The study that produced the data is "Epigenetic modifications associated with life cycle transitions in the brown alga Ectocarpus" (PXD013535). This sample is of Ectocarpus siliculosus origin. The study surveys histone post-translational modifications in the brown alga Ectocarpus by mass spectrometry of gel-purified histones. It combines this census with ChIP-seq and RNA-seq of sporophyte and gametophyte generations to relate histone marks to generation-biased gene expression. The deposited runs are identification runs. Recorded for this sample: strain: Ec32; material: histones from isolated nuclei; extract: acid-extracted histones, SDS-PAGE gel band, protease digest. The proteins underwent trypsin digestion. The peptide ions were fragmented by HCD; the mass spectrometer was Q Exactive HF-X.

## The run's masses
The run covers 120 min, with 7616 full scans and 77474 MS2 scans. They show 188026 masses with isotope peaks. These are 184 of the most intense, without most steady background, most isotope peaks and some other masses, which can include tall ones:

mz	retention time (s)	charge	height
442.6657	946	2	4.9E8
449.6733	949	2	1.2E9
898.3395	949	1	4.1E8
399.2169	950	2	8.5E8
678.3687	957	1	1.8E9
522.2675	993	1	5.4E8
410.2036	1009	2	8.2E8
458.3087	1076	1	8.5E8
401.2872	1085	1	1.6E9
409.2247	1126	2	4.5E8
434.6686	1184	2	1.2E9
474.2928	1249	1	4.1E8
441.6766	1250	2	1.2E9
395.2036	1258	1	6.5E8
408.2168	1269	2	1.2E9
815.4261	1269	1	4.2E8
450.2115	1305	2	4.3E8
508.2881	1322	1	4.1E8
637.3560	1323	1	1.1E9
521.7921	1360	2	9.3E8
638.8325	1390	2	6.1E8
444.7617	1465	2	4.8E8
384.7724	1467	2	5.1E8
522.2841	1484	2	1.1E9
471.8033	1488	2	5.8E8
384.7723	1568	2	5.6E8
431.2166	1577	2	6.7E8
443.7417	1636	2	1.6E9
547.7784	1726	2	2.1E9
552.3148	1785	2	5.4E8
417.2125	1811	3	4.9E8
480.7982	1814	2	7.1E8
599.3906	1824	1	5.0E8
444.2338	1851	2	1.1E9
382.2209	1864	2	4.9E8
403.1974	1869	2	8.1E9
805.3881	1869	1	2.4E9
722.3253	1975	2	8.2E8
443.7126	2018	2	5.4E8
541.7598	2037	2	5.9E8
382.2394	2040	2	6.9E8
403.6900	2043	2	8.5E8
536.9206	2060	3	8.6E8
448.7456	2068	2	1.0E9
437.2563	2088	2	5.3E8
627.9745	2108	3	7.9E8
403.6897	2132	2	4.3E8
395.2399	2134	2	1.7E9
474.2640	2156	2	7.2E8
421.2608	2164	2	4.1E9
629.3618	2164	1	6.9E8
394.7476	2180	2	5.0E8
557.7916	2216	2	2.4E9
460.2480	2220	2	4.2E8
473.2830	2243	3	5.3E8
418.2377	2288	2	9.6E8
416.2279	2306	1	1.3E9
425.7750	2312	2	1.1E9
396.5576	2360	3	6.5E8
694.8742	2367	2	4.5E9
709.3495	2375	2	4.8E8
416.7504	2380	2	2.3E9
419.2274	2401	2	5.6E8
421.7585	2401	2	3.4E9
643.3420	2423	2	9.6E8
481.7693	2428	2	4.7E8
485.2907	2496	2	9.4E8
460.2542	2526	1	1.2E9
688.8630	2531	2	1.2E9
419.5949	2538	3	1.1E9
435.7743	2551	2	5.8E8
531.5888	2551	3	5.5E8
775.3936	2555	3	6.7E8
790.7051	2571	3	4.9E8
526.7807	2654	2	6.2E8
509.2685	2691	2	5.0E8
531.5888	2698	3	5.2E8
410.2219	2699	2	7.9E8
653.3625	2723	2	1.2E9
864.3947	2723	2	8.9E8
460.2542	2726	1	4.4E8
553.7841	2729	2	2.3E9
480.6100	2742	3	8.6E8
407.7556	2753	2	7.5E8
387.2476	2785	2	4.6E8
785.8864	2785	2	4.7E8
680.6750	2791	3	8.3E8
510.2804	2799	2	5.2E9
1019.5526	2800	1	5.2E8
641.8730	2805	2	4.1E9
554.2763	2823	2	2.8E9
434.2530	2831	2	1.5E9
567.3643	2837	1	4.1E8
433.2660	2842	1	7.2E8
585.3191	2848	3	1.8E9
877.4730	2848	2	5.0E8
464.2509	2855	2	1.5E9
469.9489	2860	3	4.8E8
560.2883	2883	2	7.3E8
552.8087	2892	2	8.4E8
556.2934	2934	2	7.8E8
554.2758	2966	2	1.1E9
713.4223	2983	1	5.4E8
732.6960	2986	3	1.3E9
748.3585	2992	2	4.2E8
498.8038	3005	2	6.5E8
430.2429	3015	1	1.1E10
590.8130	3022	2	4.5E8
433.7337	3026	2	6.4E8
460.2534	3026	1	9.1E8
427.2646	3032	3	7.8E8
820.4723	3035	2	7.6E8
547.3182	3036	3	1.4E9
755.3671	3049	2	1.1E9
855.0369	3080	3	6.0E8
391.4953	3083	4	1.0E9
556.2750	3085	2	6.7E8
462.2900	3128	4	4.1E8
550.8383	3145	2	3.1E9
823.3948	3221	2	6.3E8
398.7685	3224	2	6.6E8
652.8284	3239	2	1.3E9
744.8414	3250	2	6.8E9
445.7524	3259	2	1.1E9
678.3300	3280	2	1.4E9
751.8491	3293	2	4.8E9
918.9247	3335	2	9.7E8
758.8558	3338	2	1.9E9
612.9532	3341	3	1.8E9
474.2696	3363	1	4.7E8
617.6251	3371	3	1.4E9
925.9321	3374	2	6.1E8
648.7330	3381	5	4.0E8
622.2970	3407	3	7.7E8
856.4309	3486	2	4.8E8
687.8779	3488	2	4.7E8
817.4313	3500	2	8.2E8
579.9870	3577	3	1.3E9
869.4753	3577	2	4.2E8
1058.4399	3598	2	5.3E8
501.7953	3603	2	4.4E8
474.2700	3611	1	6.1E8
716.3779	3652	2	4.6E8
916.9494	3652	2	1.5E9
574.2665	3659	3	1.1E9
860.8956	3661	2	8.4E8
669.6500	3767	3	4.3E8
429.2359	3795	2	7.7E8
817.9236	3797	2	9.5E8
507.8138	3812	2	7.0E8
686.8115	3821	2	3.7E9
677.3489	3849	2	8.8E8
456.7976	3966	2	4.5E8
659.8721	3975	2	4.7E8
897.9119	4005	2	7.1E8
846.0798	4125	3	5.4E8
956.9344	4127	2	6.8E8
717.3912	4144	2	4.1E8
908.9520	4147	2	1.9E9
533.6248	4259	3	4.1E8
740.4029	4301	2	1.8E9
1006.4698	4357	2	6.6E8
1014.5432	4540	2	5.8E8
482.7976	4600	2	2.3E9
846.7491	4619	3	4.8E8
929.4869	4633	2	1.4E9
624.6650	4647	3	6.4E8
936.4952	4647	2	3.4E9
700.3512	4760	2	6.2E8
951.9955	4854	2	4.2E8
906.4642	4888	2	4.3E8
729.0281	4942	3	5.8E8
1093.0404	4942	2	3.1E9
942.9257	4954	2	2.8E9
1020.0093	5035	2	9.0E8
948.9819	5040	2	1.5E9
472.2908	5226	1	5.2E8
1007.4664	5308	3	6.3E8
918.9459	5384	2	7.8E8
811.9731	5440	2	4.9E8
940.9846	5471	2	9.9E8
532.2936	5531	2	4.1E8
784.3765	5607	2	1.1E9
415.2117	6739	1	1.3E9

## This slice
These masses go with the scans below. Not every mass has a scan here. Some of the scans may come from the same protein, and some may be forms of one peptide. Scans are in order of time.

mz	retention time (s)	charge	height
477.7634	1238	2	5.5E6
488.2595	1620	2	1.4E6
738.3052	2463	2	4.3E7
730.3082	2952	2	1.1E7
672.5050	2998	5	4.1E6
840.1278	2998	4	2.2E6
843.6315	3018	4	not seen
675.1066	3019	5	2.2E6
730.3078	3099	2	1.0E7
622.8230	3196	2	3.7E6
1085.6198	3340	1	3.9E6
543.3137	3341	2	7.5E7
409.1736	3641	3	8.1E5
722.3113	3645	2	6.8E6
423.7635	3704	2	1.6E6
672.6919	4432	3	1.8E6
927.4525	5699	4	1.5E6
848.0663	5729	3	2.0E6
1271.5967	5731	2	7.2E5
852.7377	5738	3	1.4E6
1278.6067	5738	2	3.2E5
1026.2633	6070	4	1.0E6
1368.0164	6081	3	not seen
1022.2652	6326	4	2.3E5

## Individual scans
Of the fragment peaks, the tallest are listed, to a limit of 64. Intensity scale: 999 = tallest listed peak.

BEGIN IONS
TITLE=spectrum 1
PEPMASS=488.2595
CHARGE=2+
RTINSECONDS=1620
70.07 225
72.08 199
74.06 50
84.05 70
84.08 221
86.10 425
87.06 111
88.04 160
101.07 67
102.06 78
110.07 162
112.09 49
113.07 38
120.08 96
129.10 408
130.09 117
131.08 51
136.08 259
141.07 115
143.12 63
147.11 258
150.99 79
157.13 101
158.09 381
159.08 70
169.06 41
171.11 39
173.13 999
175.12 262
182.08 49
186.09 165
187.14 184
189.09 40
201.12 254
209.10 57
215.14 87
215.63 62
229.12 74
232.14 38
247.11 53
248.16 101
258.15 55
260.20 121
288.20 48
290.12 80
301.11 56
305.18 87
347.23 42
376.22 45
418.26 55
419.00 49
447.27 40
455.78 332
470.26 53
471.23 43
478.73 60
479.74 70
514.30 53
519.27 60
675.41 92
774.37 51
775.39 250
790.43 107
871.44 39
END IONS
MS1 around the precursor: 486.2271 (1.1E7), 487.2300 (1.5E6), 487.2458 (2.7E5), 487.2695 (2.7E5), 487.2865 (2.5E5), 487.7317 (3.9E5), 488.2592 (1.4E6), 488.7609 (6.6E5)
Matches:
#1 SLGENVASAK, confident, 99%
Labelled peaks: [(72.08, "Imm-V"), (84.05, "Imm-E-H2O"), (84.08, "Imm-K-NH3"), (86.10, "Imm-L/I"), (87.06, "Imm-N"), (102.06, "Imm-E"), (129.10, "y1-H2O+"), (130.09, "y1-NH3+"), (147.11, "y1+"), (173.13, "a2+"), (201.12, "b2+"), (258.15, "b3+"), (301.11, "int. GEN"), (305.18, "y3+"), (376.22, "y4+"), (775.39, "y8+"), (871.44, "y9-NH3+")]

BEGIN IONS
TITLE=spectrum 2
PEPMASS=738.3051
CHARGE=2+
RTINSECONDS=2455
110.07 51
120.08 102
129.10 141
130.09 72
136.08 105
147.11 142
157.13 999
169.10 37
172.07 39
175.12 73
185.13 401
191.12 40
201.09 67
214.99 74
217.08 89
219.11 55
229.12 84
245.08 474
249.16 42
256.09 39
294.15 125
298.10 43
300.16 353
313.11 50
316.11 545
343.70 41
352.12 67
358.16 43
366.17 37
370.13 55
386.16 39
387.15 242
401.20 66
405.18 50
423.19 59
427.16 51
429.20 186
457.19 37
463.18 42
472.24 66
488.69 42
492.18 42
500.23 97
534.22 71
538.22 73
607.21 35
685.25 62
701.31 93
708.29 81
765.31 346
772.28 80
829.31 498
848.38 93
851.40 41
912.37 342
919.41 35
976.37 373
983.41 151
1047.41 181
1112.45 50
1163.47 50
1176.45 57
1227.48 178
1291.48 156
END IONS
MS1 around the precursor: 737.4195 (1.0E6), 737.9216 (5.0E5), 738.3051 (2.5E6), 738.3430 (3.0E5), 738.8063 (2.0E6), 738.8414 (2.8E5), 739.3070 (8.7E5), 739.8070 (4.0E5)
Matches:
#1 AIDEAFGSM(+15.99)DEM(+15.99)K, confident, 99%
Labelled peaks: [(120.08, "Imm-F"), (129.10, "y1-H2O+"), (130.09, "y1-NH3+"), (147.11, "y1+"), (157.13, "a2+"), (185.13, "b2+"), (191.12, "int. AF-CO"), (201.09, "int. EA"), (217.08, "int. DE-CO"), (219.11, "int. AF"), (229.12, "int. ID"), (245.08, "int. DE"), (294.15, "y2+"), (298.10, "int. DEA-H2O"), (300.16, "b3+"), (316.11, "int. DEA"), (358.16, "int. IDE"), (401.20, "a4+"), (405.18, "y3-H2O+"), (423.19, "y3+"), (429.20, "b4+"), (463.18, "int. DEAF"), (472.24, "a5+"), (488.69, "y8++"), (500.23, "b5+"), (538.22, "y4+"), (685.25, "y5+"), (708.29, "y6-CH4SO+"), (765.31, "y7-CH4SO+"), (772.28, "y6+"), (829.31, "y7+"), (912.37, "y8-CH4SO+"), (976.37, "y8+"), (983.41, "y9-CH4SO+"), (1047.41, "y9+"), (1112.45, "y10-CH4SO+"), (1176.45, "y10+"), (1227.48, "y11-CH4SO+"), (1291.48, "y11+")]

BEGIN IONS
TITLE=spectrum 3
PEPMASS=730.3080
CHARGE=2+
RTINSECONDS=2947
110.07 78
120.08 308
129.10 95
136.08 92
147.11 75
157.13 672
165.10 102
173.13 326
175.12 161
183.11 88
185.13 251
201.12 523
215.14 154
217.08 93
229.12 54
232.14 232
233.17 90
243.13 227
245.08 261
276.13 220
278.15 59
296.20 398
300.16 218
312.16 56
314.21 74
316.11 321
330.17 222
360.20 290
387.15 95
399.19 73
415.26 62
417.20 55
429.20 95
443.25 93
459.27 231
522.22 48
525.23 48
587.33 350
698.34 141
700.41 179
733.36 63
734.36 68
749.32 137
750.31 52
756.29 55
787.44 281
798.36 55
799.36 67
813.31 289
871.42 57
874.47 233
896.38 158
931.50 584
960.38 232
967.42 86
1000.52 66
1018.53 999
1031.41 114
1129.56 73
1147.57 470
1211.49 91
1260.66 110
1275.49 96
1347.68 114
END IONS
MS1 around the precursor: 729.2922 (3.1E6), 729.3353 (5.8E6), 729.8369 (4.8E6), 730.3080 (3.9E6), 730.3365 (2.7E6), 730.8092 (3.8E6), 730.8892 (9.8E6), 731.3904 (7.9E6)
Against scan 2, the neutral mass is about 15.99 Da lighter. Recurring here: scan 2's b2+, b3+, b4+ and y1+. Shifted by that mass: that scan's y2+ to 278.15, y4+ to 522.22, y6+ to 756.29, y7+ to 813.31, y8+ to 960.38.
Matches:
#1 AIDEAFGSM(+15.99)DEMK, confident, 98%
Labelled peaks: [(120.08, "Imm-F"), (129.10, "y1-H2O+"), (147.11, "y1+"), (157.13, "a2+"), (185.13, "b2+"), (276.13, "int. AFG"), (278.15, "y2+"), (300.16, "b3+"), (316.11, "int. DEA"), (429.20, "b4+"), (522.22, "y4+"), (749.32, "y7-CH4SO+"), (756.29, "y6+"), (813.31, "y7+"), (896.38, "y8-CH4SO+"), (960.38, "y8+"), (967.42, "y9-CH4SO+"), (1031.41, "y9+"), (1211.49, "y11-CH4SO+"), (1275.49, "y11+")]
Probable second peptide in the scan: ISLESGSSIQVQGR (2+), giving y1+ 175.12, b2+ 201.12, y2+ 232.14, b3+ 314.21, y3+ 360.20, b4+ 443.25, y4+ 459.27, y5+ 587.33, y6+ 700.41, y7+ 787.44, y8+ 874.47, y9+ 931.50, y10+ 1018.53, y11+ 1147.57, y12+ 1260.66, y13+ 1347.68

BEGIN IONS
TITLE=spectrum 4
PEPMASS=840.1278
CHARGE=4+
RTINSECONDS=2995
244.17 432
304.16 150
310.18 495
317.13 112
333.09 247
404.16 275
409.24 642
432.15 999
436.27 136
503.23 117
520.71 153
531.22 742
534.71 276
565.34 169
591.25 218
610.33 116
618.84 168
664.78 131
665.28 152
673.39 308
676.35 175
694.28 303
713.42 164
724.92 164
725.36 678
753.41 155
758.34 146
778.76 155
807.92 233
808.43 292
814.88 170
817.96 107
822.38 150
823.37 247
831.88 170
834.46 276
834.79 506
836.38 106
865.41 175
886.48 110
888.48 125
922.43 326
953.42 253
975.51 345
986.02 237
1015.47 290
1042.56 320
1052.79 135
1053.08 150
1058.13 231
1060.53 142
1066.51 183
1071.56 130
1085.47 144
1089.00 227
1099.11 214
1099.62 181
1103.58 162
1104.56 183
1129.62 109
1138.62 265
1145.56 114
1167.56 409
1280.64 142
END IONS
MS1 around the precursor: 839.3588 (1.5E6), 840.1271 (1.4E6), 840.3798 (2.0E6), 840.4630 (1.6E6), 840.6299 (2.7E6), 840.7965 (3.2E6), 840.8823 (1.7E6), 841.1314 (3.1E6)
Matches:
#1 NAGGGHYNHC(+57.02)LFWNTLC(+57.02)NHESSGAPSGTLAK, probable, 90%
Labelled peaks: [(534.71, "b10++"), (591.25, "b11++"), (664.78, "b12++"), (665.28, "b12++ iso1"), (673.39, "y7+"), (758.34, "y15++"), (814.88, "y16++"), (865.41, "y17++"), (888.48, "y10+"), (922.43, "y18++"), (975.51, "y11+"), (1015.47, "y19++"), (1058.13, "y29+++"), (1089.00, "y20++"), (1104.56, "y12+"), (1145.56, "y21++")]
Probable second peptide in the scan: KGHLLTVTRDDLVGQYIGHTAPK (3+), giving y2+ 244.17, b4+ 436.27, y6+ 610.33, y8+ 886.48, y10+ 1071.56

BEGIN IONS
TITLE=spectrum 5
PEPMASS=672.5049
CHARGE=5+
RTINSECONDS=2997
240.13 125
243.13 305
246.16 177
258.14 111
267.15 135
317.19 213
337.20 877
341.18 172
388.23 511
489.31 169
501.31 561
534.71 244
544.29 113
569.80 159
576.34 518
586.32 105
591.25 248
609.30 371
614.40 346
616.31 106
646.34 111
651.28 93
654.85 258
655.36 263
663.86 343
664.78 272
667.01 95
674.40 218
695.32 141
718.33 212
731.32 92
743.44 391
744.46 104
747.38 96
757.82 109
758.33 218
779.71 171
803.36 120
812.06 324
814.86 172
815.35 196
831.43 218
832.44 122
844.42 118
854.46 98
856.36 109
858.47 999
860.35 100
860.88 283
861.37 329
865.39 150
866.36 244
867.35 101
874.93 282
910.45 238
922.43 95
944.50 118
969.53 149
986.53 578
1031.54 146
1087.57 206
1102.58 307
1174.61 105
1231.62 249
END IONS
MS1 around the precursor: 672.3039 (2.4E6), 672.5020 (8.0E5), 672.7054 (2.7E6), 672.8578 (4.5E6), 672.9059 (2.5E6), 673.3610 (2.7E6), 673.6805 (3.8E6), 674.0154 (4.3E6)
Matches:
#1 NAGGGHYNHC(+57.02)LFWNTLC(+57.02)NHESSGAPSGTLAK as its M+1 isotope, probable, 90%
Labelled peaks: [(337.20, "y7++"), (489.31, "y5+"), (534.71, "b10++"), (576.34, "y6+"), (591.25, "b11++"), (664.78, "b12++"), (757.82, "b13++"), (814.86, "b14++"), (815.35, "b14++ iso1"), (856.36, "b15-H2O++"), (922.43, "y18++")]

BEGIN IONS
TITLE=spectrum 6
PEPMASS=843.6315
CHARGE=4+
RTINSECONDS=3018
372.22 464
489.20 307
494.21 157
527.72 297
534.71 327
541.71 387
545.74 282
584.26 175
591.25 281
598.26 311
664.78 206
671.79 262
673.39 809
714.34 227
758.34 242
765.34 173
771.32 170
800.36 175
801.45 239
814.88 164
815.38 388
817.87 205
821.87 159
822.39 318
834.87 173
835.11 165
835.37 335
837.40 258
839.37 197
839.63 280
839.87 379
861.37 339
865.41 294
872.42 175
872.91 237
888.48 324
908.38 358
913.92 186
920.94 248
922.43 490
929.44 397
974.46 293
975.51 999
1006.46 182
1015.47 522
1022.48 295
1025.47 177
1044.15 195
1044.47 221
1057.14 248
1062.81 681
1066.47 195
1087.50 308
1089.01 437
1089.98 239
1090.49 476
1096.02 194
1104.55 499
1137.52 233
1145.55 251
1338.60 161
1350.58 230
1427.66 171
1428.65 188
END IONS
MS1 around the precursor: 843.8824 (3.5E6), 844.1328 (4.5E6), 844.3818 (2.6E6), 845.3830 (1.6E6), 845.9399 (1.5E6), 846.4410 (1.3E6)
Compared with scan 4, this peptide measures about 14.01 Da heavier. Recurring here: scan 4's y12+, y15++, y16++, y17++, y18++, y19++, y20++ and y21++. Shifted by that mass, divided by the ion's charge: scan 4's b10++ to 541.71, b11++ to 598.26, b12++ to 671.79, y29+++ to 1062.81.
Matches:
#1 NAGGGHYNHC(+71.04)LFWNTLC(+57.02)NHESSGAPSGTLAK, probable, 90%
Labelled peaks: [(494.21, "b6+"), (541.71, "b10++"), (598.26, "b11++"), (671.79, "b12++"), (673.39, "y7+"), (758.34, "y15++"), (771.32, "b8+"), (801.45, "y9+"), (814.88, "y16++"), (839.37, "parent-NH3++++"), (839.63, "parent-NH3++++ iso1"), (839.87, "parent-NH3++++ iso2"), (865.41, "y17++"), (888.48, "y10+"), (908.38, "b9+"), (913.92, "y18-NH3++"), (922.43, "y18++"), (975.51, "y11+"), (1006.46, "y19-H2O++"), (1015.47, "y19++"), (1062.81, "y29+++"), (1089.01, "y20++"), (1104.55, "y12+"), (1145.55, "y21++")]

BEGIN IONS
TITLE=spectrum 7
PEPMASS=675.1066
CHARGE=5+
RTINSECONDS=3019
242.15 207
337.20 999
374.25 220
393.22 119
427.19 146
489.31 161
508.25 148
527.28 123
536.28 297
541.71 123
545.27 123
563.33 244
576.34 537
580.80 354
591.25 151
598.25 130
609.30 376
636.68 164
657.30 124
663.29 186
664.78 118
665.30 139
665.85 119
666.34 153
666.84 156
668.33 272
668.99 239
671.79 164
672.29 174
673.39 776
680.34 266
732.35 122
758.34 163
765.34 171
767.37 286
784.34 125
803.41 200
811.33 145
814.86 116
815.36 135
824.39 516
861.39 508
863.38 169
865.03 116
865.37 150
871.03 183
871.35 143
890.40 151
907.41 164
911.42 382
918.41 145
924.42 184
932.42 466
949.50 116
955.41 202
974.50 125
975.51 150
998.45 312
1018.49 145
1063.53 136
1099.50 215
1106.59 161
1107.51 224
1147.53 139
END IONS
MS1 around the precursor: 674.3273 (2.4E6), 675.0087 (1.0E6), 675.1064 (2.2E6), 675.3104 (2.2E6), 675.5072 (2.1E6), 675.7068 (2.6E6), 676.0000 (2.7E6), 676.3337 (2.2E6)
Matches:
#1 NAGGGHYNHC(+71.04)LFWNTLC(+57.02)NHESSGAPSGTLAK, unlikely, 35%
#2 something else, likely, 65%
Labelled peaks: [(337.20, "y7++"), (489.31, "y5+"), (527.28, "int. PSGTLA"), (541.71, "b10++"), (576.34, "y6+"), (598.25, "b11++"), (671.79, "b12++"), (672.29, "b12++ iso1"), (673.39, "y7+"), (758.34, "y15++"), (863.38, "b15-H2O++"), (975.51, "y11+")]

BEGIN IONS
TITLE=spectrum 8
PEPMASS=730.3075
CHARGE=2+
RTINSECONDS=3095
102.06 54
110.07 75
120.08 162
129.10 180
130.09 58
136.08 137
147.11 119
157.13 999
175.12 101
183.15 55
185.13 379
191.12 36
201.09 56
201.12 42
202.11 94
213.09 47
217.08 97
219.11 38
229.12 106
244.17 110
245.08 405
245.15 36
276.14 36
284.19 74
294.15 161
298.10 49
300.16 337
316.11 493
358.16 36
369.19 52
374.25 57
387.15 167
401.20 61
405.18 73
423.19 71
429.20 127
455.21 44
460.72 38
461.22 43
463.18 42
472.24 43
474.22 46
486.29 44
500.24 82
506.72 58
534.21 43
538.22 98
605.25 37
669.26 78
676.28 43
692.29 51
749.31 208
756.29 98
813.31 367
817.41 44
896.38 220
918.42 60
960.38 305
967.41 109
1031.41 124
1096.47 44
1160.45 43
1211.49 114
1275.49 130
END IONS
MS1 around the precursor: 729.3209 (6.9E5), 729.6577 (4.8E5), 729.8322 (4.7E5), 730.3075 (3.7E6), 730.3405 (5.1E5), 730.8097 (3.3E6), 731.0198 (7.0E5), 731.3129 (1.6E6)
The same precursor as scan 3, but 2 min later. A modification may sit on another residue here, which would move the fragments between the two sites. The peaks in common include that scan's b3+, b4+, y1+, y6+, y7+, y8+, y9+ and y11+.
Matches:
#1 AIDEAFGSMDEM(+15.99)K, confident, 99%
Labelled peaks: [(102.06, "Imm-E"), (120.08, "Imm-F"), (129.10, "y1-H2O+"), (130.09, "y1-NH3+"), (147.11, "y1+"), (157.13, "a2+"), (185.13, "b2+"), (191.12, "int. AF-CO"), (201.09, "int. EA"), (201.12, "int. ID-CO"), (217.08, "int. DE-CO"), (219.11, "int. AF"), (229.12, "int. ID"), (245.08, "int. DE"), (276.14, "y2-H2O+"), (294.15, "y2+"), (298.10, "int. DEA-H2O"), (300.16, "b3+"), (316.11, "int. DEA"), (358.16, "int. IDE"), (401.20, "a4+"), (405.18, "y3-H2O+"), (423.19, "y3+"), (429.20, "b4+"), (463.18, "int. DEAF"), (472.24, "a5+"), (500.24, "b5+"), (538.22, "y4+"), (669.26, "y5+"), (692.29, "y6-CH4SO+"), (749.31, "y7-CH4SO+"), (756.29, "y6+"), (813.31, "y7+"), (896.38, "y8-CH4SO+"), (960.38, "y8+"), (967.41, "y9-CH4SO+"), (1031.41, "y9+"), (1096.47, "y10-CH4SO+"), (1160.45, "y10+"), (1211.49, "y11-CH4SO+"), (1275.49, "y11+")]

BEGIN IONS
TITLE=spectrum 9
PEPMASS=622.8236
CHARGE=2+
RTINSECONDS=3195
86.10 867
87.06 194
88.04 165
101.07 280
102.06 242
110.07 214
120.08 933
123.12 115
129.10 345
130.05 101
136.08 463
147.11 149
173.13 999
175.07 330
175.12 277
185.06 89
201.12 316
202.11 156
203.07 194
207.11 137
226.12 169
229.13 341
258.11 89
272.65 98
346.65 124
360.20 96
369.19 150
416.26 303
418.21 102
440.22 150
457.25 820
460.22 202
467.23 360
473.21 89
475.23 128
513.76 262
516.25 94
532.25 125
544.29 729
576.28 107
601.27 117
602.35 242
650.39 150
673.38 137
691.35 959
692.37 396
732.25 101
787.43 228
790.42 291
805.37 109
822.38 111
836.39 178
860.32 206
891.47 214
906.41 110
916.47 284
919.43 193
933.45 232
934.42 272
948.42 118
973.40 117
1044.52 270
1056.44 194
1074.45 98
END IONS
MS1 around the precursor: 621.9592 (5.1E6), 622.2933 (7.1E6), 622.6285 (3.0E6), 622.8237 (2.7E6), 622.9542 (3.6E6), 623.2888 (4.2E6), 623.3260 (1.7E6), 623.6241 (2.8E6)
Matches: none found
Seems to contain ions of: DSNYDHQITVFSPQGR (3+), giving y1+ 175.12, b2+ 203.07, y3+ 360.20, y4+ 457.25, y5+ 544.29, y6+ 691.35, b6+ 732.25, y7+ 790.42, b7+ 860.32, y8+ 891.47, b8+ 973.40, b9+ 1074.45

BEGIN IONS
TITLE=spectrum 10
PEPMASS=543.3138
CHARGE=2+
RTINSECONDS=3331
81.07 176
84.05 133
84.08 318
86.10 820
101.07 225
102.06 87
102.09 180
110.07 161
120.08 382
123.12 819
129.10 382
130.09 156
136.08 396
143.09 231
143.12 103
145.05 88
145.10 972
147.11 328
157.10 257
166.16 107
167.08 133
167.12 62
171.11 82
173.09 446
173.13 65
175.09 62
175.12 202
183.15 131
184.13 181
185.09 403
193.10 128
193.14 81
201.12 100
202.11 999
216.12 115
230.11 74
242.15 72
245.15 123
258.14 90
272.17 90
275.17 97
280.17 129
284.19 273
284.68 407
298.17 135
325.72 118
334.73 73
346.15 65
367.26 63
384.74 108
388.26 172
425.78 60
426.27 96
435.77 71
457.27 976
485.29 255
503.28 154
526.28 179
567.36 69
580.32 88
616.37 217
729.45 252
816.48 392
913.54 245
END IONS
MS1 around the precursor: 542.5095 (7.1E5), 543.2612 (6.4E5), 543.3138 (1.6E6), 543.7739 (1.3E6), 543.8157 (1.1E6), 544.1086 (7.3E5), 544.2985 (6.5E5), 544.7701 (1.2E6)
Matches:
#1 TAPSLLDLQK, confident, 99%
Labelled peaks: [(84.05, "Imm-Q-NH3"), (84.08, "Imm-K-NH3"), (86.10, "Imm-L/I"), (101.07, "Imm-Q"), (129.10, "y1-H2O+"), (130.09, "y1-NH3+"), (145.10, "a2+"), (147.11, "y1+"), (173.09, "b2+"), (242.15, "a3+"), (258.14, "y2-NH3+"), (275.17, "y2+"), (388.26, "y3+"), (457.27, "y8++"), (503.28, "y4+"), (616.37, "y5+"), (729.45, "y6+"), (816.48, "y7+"), (913.54, "y8+")]

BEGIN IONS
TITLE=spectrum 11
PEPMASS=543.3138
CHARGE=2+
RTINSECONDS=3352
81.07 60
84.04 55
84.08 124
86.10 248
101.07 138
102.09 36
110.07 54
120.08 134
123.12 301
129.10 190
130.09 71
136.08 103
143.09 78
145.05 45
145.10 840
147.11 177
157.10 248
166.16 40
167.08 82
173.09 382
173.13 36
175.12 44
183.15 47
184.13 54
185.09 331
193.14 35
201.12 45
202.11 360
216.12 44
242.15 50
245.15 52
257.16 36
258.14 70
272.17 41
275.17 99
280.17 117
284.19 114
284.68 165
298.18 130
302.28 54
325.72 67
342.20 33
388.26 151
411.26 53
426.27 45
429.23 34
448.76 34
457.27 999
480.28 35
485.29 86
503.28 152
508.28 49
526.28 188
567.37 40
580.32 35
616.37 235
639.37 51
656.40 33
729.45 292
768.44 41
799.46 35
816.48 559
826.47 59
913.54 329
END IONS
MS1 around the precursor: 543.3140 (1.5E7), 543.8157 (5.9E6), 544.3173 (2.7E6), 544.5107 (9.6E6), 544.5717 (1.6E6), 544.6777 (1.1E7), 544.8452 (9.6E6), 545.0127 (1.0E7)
The same precursor as scan 10 and at about the same time. The peaks in common include scan 10's y2+, y3+, y4+, y5+, y6+, y7+, y8+ and y8++.
Matches:
#1 TAPSLLDLQK, confident, 99%
Labelled peaks: [(84.04, "Imm-Q-NH3"), (84.08, "Imm-K-NH3"), (86.10, "Imm-L/I"), (101.07, "Imm-Q"), (129.10, "y1-H2O+"), (130.09, "y1-NH3+"), (145.10, "a2+"), (147.11, "y1+"), (157.10, "int. PS-CO"), (167.08, "int. PS-H2O"), (173.09, "b2+"), (173.13, "int. SL-CO"), (185.09, "int. PS"), (201.12, "int. SL"), (242.15, "a3+"), (257.16, "y2-H2O+"), (258.14, "y2-NH3+"), (275.17, "y2+"), (280.17, "int. PSL-H2O"), (298.18, "int. PSL"), (342.20, "int. LLD"), (388.26, "y3+"), (411.26, "int. PSLL"), (429.23, "int. SLLD"), (448.76, "y8-NH3++"), (457.27, "y8++"), (503.28, "y4+"), (526.28, "int. PSLLD"), (616.37, "y5+"), (639.37, "int. PSLLDL"), (729.45, "y6+"), (799.46, "y7-NH3+"), (816.48, "y7+"), (913.54, "y8+")]

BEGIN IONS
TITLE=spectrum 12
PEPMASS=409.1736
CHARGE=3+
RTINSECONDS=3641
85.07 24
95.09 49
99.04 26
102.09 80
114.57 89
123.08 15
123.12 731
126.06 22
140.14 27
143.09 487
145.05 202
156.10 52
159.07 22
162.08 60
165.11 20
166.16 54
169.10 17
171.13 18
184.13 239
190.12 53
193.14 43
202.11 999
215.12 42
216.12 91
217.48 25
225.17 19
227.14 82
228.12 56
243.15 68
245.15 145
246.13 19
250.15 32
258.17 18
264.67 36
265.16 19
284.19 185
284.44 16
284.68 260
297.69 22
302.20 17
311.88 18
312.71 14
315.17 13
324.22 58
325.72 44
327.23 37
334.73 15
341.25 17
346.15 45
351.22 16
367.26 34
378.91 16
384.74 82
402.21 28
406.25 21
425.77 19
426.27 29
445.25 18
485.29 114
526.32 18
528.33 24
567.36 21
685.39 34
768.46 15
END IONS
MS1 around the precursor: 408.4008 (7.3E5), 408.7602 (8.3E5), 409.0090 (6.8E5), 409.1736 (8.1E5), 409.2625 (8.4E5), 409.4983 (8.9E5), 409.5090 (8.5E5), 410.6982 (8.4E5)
Matches: no peptide assigned

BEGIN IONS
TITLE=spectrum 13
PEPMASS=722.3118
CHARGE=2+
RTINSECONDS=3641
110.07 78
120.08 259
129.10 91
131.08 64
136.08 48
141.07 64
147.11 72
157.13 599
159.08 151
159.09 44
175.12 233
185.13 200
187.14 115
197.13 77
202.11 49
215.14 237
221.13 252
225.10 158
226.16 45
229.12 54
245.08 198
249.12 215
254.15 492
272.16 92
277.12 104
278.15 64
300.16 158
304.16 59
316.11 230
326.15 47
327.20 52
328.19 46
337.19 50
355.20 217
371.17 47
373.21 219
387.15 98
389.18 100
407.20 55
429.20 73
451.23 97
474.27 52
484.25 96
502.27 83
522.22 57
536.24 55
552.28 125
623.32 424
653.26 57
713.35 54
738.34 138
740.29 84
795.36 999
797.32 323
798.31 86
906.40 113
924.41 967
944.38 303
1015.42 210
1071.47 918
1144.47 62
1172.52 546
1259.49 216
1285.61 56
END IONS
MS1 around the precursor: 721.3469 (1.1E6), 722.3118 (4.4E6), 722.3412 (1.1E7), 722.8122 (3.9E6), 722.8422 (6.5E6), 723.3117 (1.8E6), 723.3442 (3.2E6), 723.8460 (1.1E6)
Against scan 8, the neutral mass is about 15.99 Da lighter. The peaks in common include that scan's b2+, b3+, b4+ and y1+. Moved by the same mass: scan 8's y2+ to 278.15, y3+ to 407.20, y4+ to 522.22, y5+ to 653.26, y6+ to 740.29.
Matches:
#1 AIDEAFGSMDEMK, confident, 99%
Labelled peaks: [(120.08, "Imm-F"), (129.10, "y1-H2O+"), (147.11, "y1+"), (157.13, "a2+"), (185.13, "b2+"), (272.16, "a3+"), (278.15, "y2+"), (300.16, "b3+"), (316.11, "int. DEA"), (389.18, "y3-H2O+"), (407.20, "y3+"), (429.20, "b4+"), (522.22, "y4+"), (653.26, "y5+"), (740.29, "y6+"), (797.32, "y7+"), (944.38, "y8+"), (1015.42, "y9+"), (1144.47, "y10+"), (1259.49, "y11+")]
Probable second peptide in the scan: GTLTFEGDATFER (2+), giving b2+ 159.08, y1+ 175.12, y2+ 304.16, b4+ 373.21, y3+ 451.23, y4+ 552.28, y5+ 623.32, y6+ 738.34, y7+ 795.36, y8+ 924.41, y9+ 1071.47, y10+ 1172.52, y11+ 1285.61

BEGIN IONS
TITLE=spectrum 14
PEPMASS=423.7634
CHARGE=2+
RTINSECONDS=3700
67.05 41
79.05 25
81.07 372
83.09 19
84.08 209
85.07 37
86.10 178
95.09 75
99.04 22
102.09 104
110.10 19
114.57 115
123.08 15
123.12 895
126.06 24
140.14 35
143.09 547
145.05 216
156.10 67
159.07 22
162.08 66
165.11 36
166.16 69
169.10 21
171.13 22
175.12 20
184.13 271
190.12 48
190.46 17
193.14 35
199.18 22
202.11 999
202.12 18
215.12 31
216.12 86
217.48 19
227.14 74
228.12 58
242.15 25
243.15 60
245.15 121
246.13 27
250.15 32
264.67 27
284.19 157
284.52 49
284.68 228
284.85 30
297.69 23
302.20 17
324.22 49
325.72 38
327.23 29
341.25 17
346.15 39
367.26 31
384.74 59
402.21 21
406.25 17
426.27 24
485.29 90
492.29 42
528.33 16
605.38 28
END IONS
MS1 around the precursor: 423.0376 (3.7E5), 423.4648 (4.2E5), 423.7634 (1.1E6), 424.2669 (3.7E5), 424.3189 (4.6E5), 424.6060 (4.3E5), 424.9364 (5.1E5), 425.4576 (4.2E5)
Matches:
#1 GAILAVFR, probable, 90%
Labelled peaks: [(86.10, "Imm-L/I"), (175.12, "y1+"), (242.15, "b3+"), (426.27, "b5+"), (492.29, "y4+"), (605.38, "y5+")]

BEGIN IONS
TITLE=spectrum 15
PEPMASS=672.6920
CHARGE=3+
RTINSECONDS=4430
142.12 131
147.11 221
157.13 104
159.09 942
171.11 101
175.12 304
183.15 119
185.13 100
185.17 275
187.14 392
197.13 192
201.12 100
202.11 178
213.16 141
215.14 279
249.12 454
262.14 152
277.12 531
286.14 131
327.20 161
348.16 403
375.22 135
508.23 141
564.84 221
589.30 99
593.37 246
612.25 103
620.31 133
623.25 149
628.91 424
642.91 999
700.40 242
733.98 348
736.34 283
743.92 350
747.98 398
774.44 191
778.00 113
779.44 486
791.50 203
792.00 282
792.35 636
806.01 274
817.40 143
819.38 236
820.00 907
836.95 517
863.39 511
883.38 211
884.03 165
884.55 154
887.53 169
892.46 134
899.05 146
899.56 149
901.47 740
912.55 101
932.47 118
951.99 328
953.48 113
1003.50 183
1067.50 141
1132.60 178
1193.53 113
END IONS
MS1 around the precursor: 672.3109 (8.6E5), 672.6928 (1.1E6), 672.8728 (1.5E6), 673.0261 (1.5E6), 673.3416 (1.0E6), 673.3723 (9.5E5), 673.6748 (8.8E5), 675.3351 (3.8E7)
Matches:
#1 LTEDASGVDVLREELTLR, probable, 90%
Labelled peaks: [(175.12, "y1+"), (187.14, "a2+"), (197.13, "b2-H2O+"), (215.14, "b2+"), (564.84, "y9++"), (700.40, "y12++"), (743.92, "y13++"), (779.44, "y14++"), (836.95, "y15++"), (892.46, "y16-H2O++"), (901.47, "y16++"), (951.99, "y17++")]

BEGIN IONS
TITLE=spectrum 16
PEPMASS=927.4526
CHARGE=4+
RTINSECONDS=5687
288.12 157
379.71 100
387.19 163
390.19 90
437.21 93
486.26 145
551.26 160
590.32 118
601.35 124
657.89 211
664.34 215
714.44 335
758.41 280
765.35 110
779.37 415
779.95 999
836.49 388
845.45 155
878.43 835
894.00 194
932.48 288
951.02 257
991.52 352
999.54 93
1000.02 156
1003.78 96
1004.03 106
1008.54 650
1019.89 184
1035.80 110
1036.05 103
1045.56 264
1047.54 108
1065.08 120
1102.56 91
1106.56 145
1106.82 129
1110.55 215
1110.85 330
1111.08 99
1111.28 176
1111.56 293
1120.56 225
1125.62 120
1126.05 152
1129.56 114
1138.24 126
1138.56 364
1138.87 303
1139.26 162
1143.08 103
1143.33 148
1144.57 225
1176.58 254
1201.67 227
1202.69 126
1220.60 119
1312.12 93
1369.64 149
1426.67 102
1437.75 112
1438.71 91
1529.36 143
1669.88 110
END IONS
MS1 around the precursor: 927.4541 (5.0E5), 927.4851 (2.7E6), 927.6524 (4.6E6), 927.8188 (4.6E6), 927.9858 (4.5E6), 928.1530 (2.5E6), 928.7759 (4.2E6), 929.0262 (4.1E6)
Matches: none found

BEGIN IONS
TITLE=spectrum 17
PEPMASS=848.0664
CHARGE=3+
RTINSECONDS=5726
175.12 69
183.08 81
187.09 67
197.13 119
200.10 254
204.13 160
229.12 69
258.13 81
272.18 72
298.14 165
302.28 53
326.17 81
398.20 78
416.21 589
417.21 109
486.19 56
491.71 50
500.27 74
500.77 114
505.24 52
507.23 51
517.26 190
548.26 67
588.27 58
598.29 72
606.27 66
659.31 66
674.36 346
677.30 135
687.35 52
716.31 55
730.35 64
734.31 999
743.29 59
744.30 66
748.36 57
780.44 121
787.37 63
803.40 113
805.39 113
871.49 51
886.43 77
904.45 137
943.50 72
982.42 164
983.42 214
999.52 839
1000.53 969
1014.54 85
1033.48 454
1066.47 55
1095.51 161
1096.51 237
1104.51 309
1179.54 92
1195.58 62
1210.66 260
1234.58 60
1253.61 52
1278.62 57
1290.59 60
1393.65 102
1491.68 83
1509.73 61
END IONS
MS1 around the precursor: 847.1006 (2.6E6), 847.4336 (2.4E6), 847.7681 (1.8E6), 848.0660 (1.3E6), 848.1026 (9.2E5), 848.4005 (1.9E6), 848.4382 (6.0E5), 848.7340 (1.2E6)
Matches:
#1 AQFGTTAAGVFGSGWAWLGC(+57.02)TPDGK, confident, 99%
Labelled peaks: [(183.08, "b2-NH3+"), (200.10, "b2+"), (204.13, "y2+"), (258.13, "int. WA"), (398.20, "y4-H2O+"), (416.21, "y4+"), (505.24, "b5+"), (517.26, "y5+"), (588.27, "b6-H2O+"), (659.31, "b7-H2O+"), (677.30, "y6+"), (716.31, "y7-H2O+"), (730.35, "b8-H2O+"), (734.31, "y7+"), (748.36, "b8+"), (787.37, "b9-H2O+"), (886.43, "b10-H2O+"), (904.45, "b10+"), (1033.48, "y9+"), (1104.51, "y10+"), (1195.58, "b13+"), (1234.58, "b14-H2O+"), (1290.59, "y11+"), (1491.68, "y14+"), (1509.73, "b16+")]

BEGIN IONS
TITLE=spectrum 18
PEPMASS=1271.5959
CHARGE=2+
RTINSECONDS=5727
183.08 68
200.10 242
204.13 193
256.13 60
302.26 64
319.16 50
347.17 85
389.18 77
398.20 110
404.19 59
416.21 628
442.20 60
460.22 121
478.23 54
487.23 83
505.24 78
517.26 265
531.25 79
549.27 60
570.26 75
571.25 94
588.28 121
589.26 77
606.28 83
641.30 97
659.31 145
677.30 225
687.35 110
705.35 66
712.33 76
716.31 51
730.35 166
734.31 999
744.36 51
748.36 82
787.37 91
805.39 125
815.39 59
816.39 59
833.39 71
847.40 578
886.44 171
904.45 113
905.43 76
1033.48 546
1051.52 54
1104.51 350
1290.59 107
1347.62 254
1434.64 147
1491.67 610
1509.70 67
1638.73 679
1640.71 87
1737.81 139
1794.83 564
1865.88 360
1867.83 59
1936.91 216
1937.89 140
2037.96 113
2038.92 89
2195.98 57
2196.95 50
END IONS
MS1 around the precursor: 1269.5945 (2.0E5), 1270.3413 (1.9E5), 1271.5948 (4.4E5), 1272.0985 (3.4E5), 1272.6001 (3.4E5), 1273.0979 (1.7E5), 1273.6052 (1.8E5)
Same neutral mass as scan 17, in a different charge state and at about the same time. Shared peaks include that scan's y4+, y5+, y6+, y7+, y9+, y10+, y11+ and y14+.
Matches:
#1 AQFGTTAAGVFGSGWAWLGC(+57.02)TPDGK, confident, 99%
Labelled peaks: [(183.08, "b2-NH3+"), (200.10, "b2+"), (204.13, "y2+"), (319.16, "y3+"), (347.17, "b3+"), (398.20, "y4-H2O+"), (404.19, "b4+"), (416.21, "y4+"), (487.23, "b5-H2O+"), (505.24, "b5+"), (517.26, "y5+"), (588.28, "b6-H2O+"), (589.26, "b6-NH3+"), (606.28, "b6+"), (659.31, "b7-H2O+"), (677.30, "y6+"), (716.31, "y7-H2O+"), (730.35, "b8-H2O+"), (734.31, "y7+"), (748.36, "b8+"), (787.37, "b9-H2O+"), (805.39, "b9+"), (847.40, "y8+"), (886.44, "b10-H2O+"), (904.45, "b10+"), (1033.48, "y9+"), (1051.52, "b11+"), (1104.51, "y10+"), (1290.59, "y11+"), (1347.62, "y12+"), (1434.64, "y13+"), (1491.67, "y14+"), (1509.70, "b16+"), (1638.73, "y15+"), (1737.81, "y16+"), (1794.83, "y17+"), (1865.88, "b19+"), (1936.91, "y19+"), (2037.96, "y20+")]

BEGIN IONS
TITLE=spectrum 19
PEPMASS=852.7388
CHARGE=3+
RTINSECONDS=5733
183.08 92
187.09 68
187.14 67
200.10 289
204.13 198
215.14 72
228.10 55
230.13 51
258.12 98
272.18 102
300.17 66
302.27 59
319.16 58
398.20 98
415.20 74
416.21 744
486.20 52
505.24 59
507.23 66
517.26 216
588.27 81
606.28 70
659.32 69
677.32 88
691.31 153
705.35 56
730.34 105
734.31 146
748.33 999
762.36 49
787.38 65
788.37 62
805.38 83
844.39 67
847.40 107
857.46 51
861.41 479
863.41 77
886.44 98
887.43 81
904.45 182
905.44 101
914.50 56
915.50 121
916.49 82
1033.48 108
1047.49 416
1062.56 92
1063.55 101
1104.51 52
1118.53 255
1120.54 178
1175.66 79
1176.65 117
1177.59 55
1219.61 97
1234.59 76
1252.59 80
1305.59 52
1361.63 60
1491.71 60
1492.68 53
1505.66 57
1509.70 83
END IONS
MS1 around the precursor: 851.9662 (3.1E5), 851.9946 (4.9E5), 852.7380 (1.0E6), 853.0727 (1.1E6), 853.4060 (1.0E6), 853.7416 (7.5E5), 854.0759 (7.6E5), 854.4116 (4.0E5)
Relative to scan 17, this peptide measures about 14.02 Da heavier. Recurring here: that scan's b2+, b5+, b10+, b16+, y2+, y4+ and y5+. Moved by the same mass: scan 17's y6+ to 691.31, y7+ to 748.33, y9+ to 1047.49, y10+ to 1118.53, y14+ to 1505.66.
Matches:
#1 AQFGTTAAGVFGSGWAWLGC(+71.04)TPDGK, probable, 90%
Labelled peaks: [(183.08, "b2-NH3+"), (200.10, "b2+"), (204.13, "y2+"), (230.13, "int. WA-CO"), (258.12, "int. WA"), (272.18, "int. WL-CO"), (300.17, "int. WL"), (319.16, "y3+"), (398.20, "y4-H2O+"), (416.21, "y4+"), (505.24, "b5+"), (517.26, "y5+"), (588.27, "b6-H2O+"), (606.28, "b6+"), (659.32, "b7-H2O+"), (677.32, "b7+"), (691.31, "y6+"), (730.34, "b8-H2O+"), (748.33, "y7+"), (787.38, "b9-H2O+"), (805.38, "b9+"), (844.39, "y8-NH3+"), (861.41, "y8+"), (886.44, "b10-H2O+"), (887.43, "b10-NH3+"), (904.45, "b10+"), (1047.49, "y9+"), (1118.53, "y10+"), (1234.59, "b14-H2O+"), (1252.59, "b14+"), (1361.63, "y12+"), (1491.71, "b16-H2O+"), (1492.68, "b16-NH3+"), (1505.66, "y14+"), (1509.70, "b16+")]

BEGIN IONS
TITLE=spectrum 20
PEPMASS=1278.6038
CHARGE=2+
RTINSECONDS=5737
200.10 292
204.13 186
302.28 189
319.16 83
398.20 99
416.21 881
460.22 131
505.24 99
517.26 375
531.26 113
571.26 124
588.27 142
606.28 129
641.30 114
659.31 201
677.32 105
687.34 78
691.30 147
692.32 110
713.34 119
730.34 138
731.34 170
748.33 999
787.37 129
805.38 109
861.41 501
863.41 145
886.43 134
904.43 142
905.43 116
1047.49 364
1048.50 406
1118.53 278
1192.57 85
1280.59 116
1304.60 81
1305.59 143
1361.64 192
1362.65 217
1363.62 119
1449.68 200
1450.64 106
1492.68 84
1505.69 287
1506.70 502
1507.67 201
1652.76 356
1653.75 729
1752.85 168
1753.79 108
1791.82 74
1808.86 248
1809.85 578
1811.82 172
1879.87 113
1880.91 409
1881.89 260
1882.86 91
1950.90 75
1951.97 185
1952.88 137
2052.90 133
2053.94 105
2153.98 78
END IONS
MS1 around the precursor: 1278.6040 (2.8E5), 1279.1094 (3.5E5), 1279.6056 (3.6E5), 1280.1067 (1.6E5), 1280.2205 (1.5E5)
Same neutral mass as scan 19, at another charge and at about the same time. Recurring here: that scan's y5+, y6+, y7+, y8+, y9+, y10+, y12+ and y14+.
Matches:
#1 AQFGTTAAGVFGSGWAWLGC(+71.04)TPDGK, probable, 90%
Labelled peaks: [(200.10, "b2+"), (204.13, "y2+"), (319.16, "y3+"), (398.20, "y4-H2O+"), (416.21, "y4+"), (505.24, "b5+"), (517.26, "y5+"), (588.27, "b6-H2O+"), (606.28, "b6+"), (659.31, "b7-H2O+"), (677.32, "b7+"), (691.30, "y6+"), (730.34, "b8-H2O+"), (731.34, "b8-NH3+"), (748.33, "y7+"), (787.37, "b9-H2O+"), (805.38, "b9+"), (861.41, "y8+"), (886.43, "b10-H2O+"), (1047.49, "y9+"), (1048.50, "y9+ iso1"), (1118.53, "y10+"), (1304.60, "y11+"), (1361.64, "y12+"), (1362.65, "y12+ iso1"), (1492.68, "b16-NH3+"), (1505.69, "y14+"), (1506.70, "y14+ iso1"), (1652.76, "y15+"), (1791.82, "b18-NH3+"), (1808.86, "b18+"), (1879.87, "y18+"), (1950.90, "y19+")]

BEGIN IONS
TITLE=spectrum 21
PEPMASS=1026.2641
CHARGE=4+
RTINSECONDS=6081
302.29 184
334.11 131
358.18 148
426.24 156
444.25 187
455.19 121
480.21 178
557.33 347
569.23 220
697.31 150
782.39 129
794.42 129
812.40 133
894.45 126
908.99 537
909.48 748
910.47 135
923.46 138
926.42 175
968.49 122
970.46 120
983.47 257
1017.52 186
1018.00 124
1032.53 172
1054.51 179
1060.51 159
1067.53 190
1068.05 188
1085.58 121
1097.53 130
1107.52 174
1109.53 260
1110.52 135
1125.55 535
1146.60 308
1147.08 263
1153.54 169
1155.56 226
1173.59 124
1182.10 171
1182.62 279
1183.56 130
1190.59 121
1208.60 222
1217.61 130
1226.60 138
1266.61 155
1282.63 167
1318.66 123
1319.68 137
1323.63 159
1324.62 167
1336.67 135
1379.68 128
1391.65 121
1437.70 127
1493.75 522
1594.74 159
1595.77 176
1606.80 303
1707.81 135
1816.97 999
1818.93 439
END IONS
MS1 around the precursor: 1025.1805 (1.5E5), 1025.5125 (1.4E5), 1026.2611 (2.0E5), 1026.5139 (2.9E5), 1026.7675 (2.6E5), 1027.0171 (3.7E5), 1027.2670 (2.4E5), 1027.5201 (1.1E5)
Matches:
#1 LAITGTPNQDNPLM(+15.99)EGAAGTAM(+15.99)VPILGLDVWEHAYYLK, probable, 90%
Labelled peaks: [(334.11, "int. M(+15.99)EG"), (358.18, "int. PLM(+15.99)"), (455.19, "int. PNQD"), (557.33, "b6+"), (569.23, "int. PNQDN"), (794.42, "y6+"), (908.99, "y15++"), (909.48, "y15++ iso1"), (923.46, "y7+"), (1107.52, "b11-H2O+"), (1109.53, "y8+"), (1125.55, "b11+"), (1146.60, "y20++"), (1173.59, "y21-NH3++"), (1182.10, "y21++"), (1190.59, "y9-H2O+"), (1208.60, "y9+"), (1217.61, "y22++"), (1318.66, "b13-NH3+"), (1323.63, "y10+"), (1324.62, "y10+ iso1"), (1493.75, "y12+"), (1594.74, "b15-NH3+"), (1606.80, "y13+"), (1816.97, "y15+")]

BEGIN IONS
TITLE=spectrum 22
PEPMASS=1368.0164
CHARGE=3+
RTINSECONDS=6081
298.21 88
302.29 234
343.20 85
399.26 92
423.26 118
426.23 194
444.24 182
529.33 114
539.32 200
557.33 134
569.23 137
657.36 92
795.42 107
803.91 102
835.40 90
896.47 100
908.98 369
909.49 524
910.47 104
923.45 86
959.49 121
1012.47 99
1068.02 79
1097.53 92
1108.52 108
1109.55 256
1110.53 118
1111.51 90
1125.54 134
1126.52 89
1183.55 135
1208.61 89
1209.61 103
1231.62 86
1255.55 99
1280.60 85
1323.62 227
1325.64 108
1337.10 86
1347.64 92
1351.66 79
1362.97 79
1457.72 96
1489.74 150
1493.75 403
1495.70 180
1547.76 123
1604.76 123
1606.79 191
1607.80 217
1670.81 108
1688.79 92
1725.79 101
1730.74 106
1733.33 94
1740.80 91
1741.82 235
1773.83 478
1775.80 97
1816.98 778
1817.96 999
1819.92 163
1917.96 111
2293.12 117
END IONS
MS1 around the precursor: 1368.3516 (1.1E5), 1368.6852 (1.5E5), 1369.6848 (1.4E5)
The same neutral mass as scan 21, at another charge and at about the same time. Recurring here: scan 21's b11+, y7+, y8+, y9+, y10+, y12+, y15+ and y15++.
Matches:
#1 LAITGTPNQDNPLM(+15.99)EGAAGTAM(+15.99)VPILGLDVWEHAYYLK, probable, 90%
Labelled peaks: [(298.21, "b3+"), (343.20, "int. AITG"), (399.26, "b4+"), (423.26, "y3+"), (529.33, "a6+"), (539.32, "b6-H2O+"), (557.33, "b6+"), (569.23, "int. PNQDN"), (657.36, "y5+"), (803.91, "y13++"), (896.47, "b9+"), (908.98, "y15++"), (909.49, "y15++ iso1"), (923.45, "y7+"), (1108.52, "b11-NH3+"), (1109.55, "y8+"), (1125.54, "b11+"), (1208.61, "y9+"), (1209.61, "y9+ iso1"), (1323.62, "y10+"), (1493.75, "y12+"), (1547.76, "b15-CH4SO+"), (1816.98, "y15+")]

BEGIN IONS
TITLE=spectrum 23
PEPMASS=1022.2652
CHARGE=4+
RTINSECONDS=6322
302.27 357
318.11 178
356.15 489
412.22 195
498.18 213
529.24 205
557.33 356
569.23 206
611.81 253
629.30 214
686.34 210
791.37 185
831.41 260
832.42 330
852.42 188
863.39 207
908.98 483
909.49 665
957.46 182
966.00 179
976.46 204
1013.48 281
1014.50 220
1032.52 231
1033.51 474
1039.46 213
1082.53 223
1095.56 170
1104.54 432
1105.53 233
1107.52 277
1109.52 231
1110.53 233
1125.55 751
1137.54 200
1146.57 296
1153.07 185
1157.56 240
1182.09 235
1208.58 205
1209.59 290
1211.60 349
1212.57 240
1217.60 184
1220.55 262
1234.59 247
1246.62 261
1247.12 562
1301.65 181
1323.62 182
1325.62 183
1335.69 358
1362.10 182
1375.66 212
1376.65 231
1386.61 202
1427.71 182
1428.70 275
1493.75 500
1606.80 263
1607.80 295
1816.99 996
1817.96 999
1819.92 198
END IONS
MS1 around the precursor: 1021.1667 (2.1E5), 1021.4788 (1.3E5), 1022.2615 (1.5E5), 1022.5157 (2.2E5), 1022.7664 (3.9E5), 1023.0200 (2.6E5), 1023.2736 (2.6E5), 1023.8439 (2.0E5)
Against scan 21, the neutral mass is about 16.00 Da lighter. The peaks in common include that scan's b6+, b11+, y10+, y12+, y13+, y15+, y15++ and y21++.
Matches:
#1 LAITGTPNQDNPLMEGAAGTAM(+15.99)VPILGLDVWEHAYYLK, possible, 55%
#2 something else, possible, 45%
Labelled peaks: [(318.11, "int. MEG"), (557.33, "b6+"), (569.23, "int. PNQDN"), (908.98, "y15++"), (909.49, "y15++ iso1"), (1107.52, "b11-H2O+"), (1125.55, "b11+"), (1146.57, "y20++"), (1182.09, "y21++"), (1301.65, "y24-H2O++"), (1323.62, "y10+"), (1335.69, "b13+"), (1493.75, "y12+"), (1606.80, "y13+"), (1607.80, "y13+ iso1"), (1816.99, "y15+")]

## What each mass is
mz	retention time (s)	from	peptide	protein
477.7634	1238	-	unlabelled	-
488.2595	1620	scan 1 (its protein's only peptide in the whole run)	SLGENVASAK	Uncharacterized protein (D7FHC4) (rests on one peptide)
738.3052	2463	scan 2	AIDEAFGSM(+15.99)DEM(+15.99)K	MSD
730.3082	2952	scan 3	AIDEAFGSM(+15.99)DEMK	MSD
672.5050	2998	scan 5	NAGGGHYNHC(+57.02)LFWNTLC(+57.02)NHESSGAPSGTLAK as its M+1 isotope	MSD
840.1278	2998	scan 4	NAGGGHYNHC(+57.02)LFWNTLC(+57.02)NHESSGAPSGTLAK	MSD
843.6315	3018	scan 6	NAGGGHYNHC(+71.04)LFWNTLC(+57.02)NHESSGAPSGTLAK	MSD
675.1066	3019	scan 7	NAGGGHYNHC(+71.04)LFWNTLC(+57.02)NHESSGAPSGTLAK (only a guess)	MSD, if the peptide is right
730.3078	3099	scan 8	AIDEAFGSMDEM(+15.99)K	MSD
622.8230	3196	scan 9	unlabelled	-
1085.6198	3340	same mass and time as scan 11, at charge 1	TAPSLLDLQK	MSD
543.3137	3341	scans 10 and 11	TAPSLLDLQK	MSD
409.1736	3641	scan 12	unlabelled	-
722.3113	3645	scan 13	AIDEAFGSMDEMK	MSD
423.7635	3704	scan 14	GAILAVFR	PPDK
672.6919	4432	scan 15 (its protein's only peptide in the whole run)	LTEDASGVDVLREELTLR	Uncharacterized protein (D8LLX6) (rests on one peptide)
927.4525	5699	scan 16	unlabelled	-
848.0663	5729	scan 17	AQFGTTAAGVFGSGWAWLGC(+57.02)TPDGK	MSD
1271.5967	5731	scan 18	AQFGTTAAGVFGSGWAWLGC(+57.02)TPDGK	MSD
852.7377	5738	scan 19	AQFGTTAAGVFGSGWAWLGC(+71.04)TPDGK	MSD
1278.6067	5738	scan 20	AQFGTTAAGVFGSGWAWLGC(+71.04)TPDGK	MSD
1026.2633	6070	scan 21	LAITGTPNQDNPLM(+15.99)EGAAGTAM(+15.99)VPILGLDVWEHAYYLK	MSD
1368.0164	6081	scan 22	LAITGTPNQDNPLM(+15.99)EGAAGTAM(+15.99)VPILGLDVWEHAYYLK	MSD
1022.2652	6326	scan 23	LAITGTPNQDNPLMEGAAGTAM(+15.99)VPILGLDVWEHAYYLK (uncertain)	MSD, if the peptide is right

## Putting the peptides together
- Scans 2, 3, 4, 5, 6, 8, 10, 11, 13, 17, 18, 19, 20, 21 and 22: 5 peptides of Superoxide dismutase [Fe] (MSD, D7G8P0). These scans cover residues 137-146 and 155-261 of its 300 residues. Scans 7 and 23 may belong here too.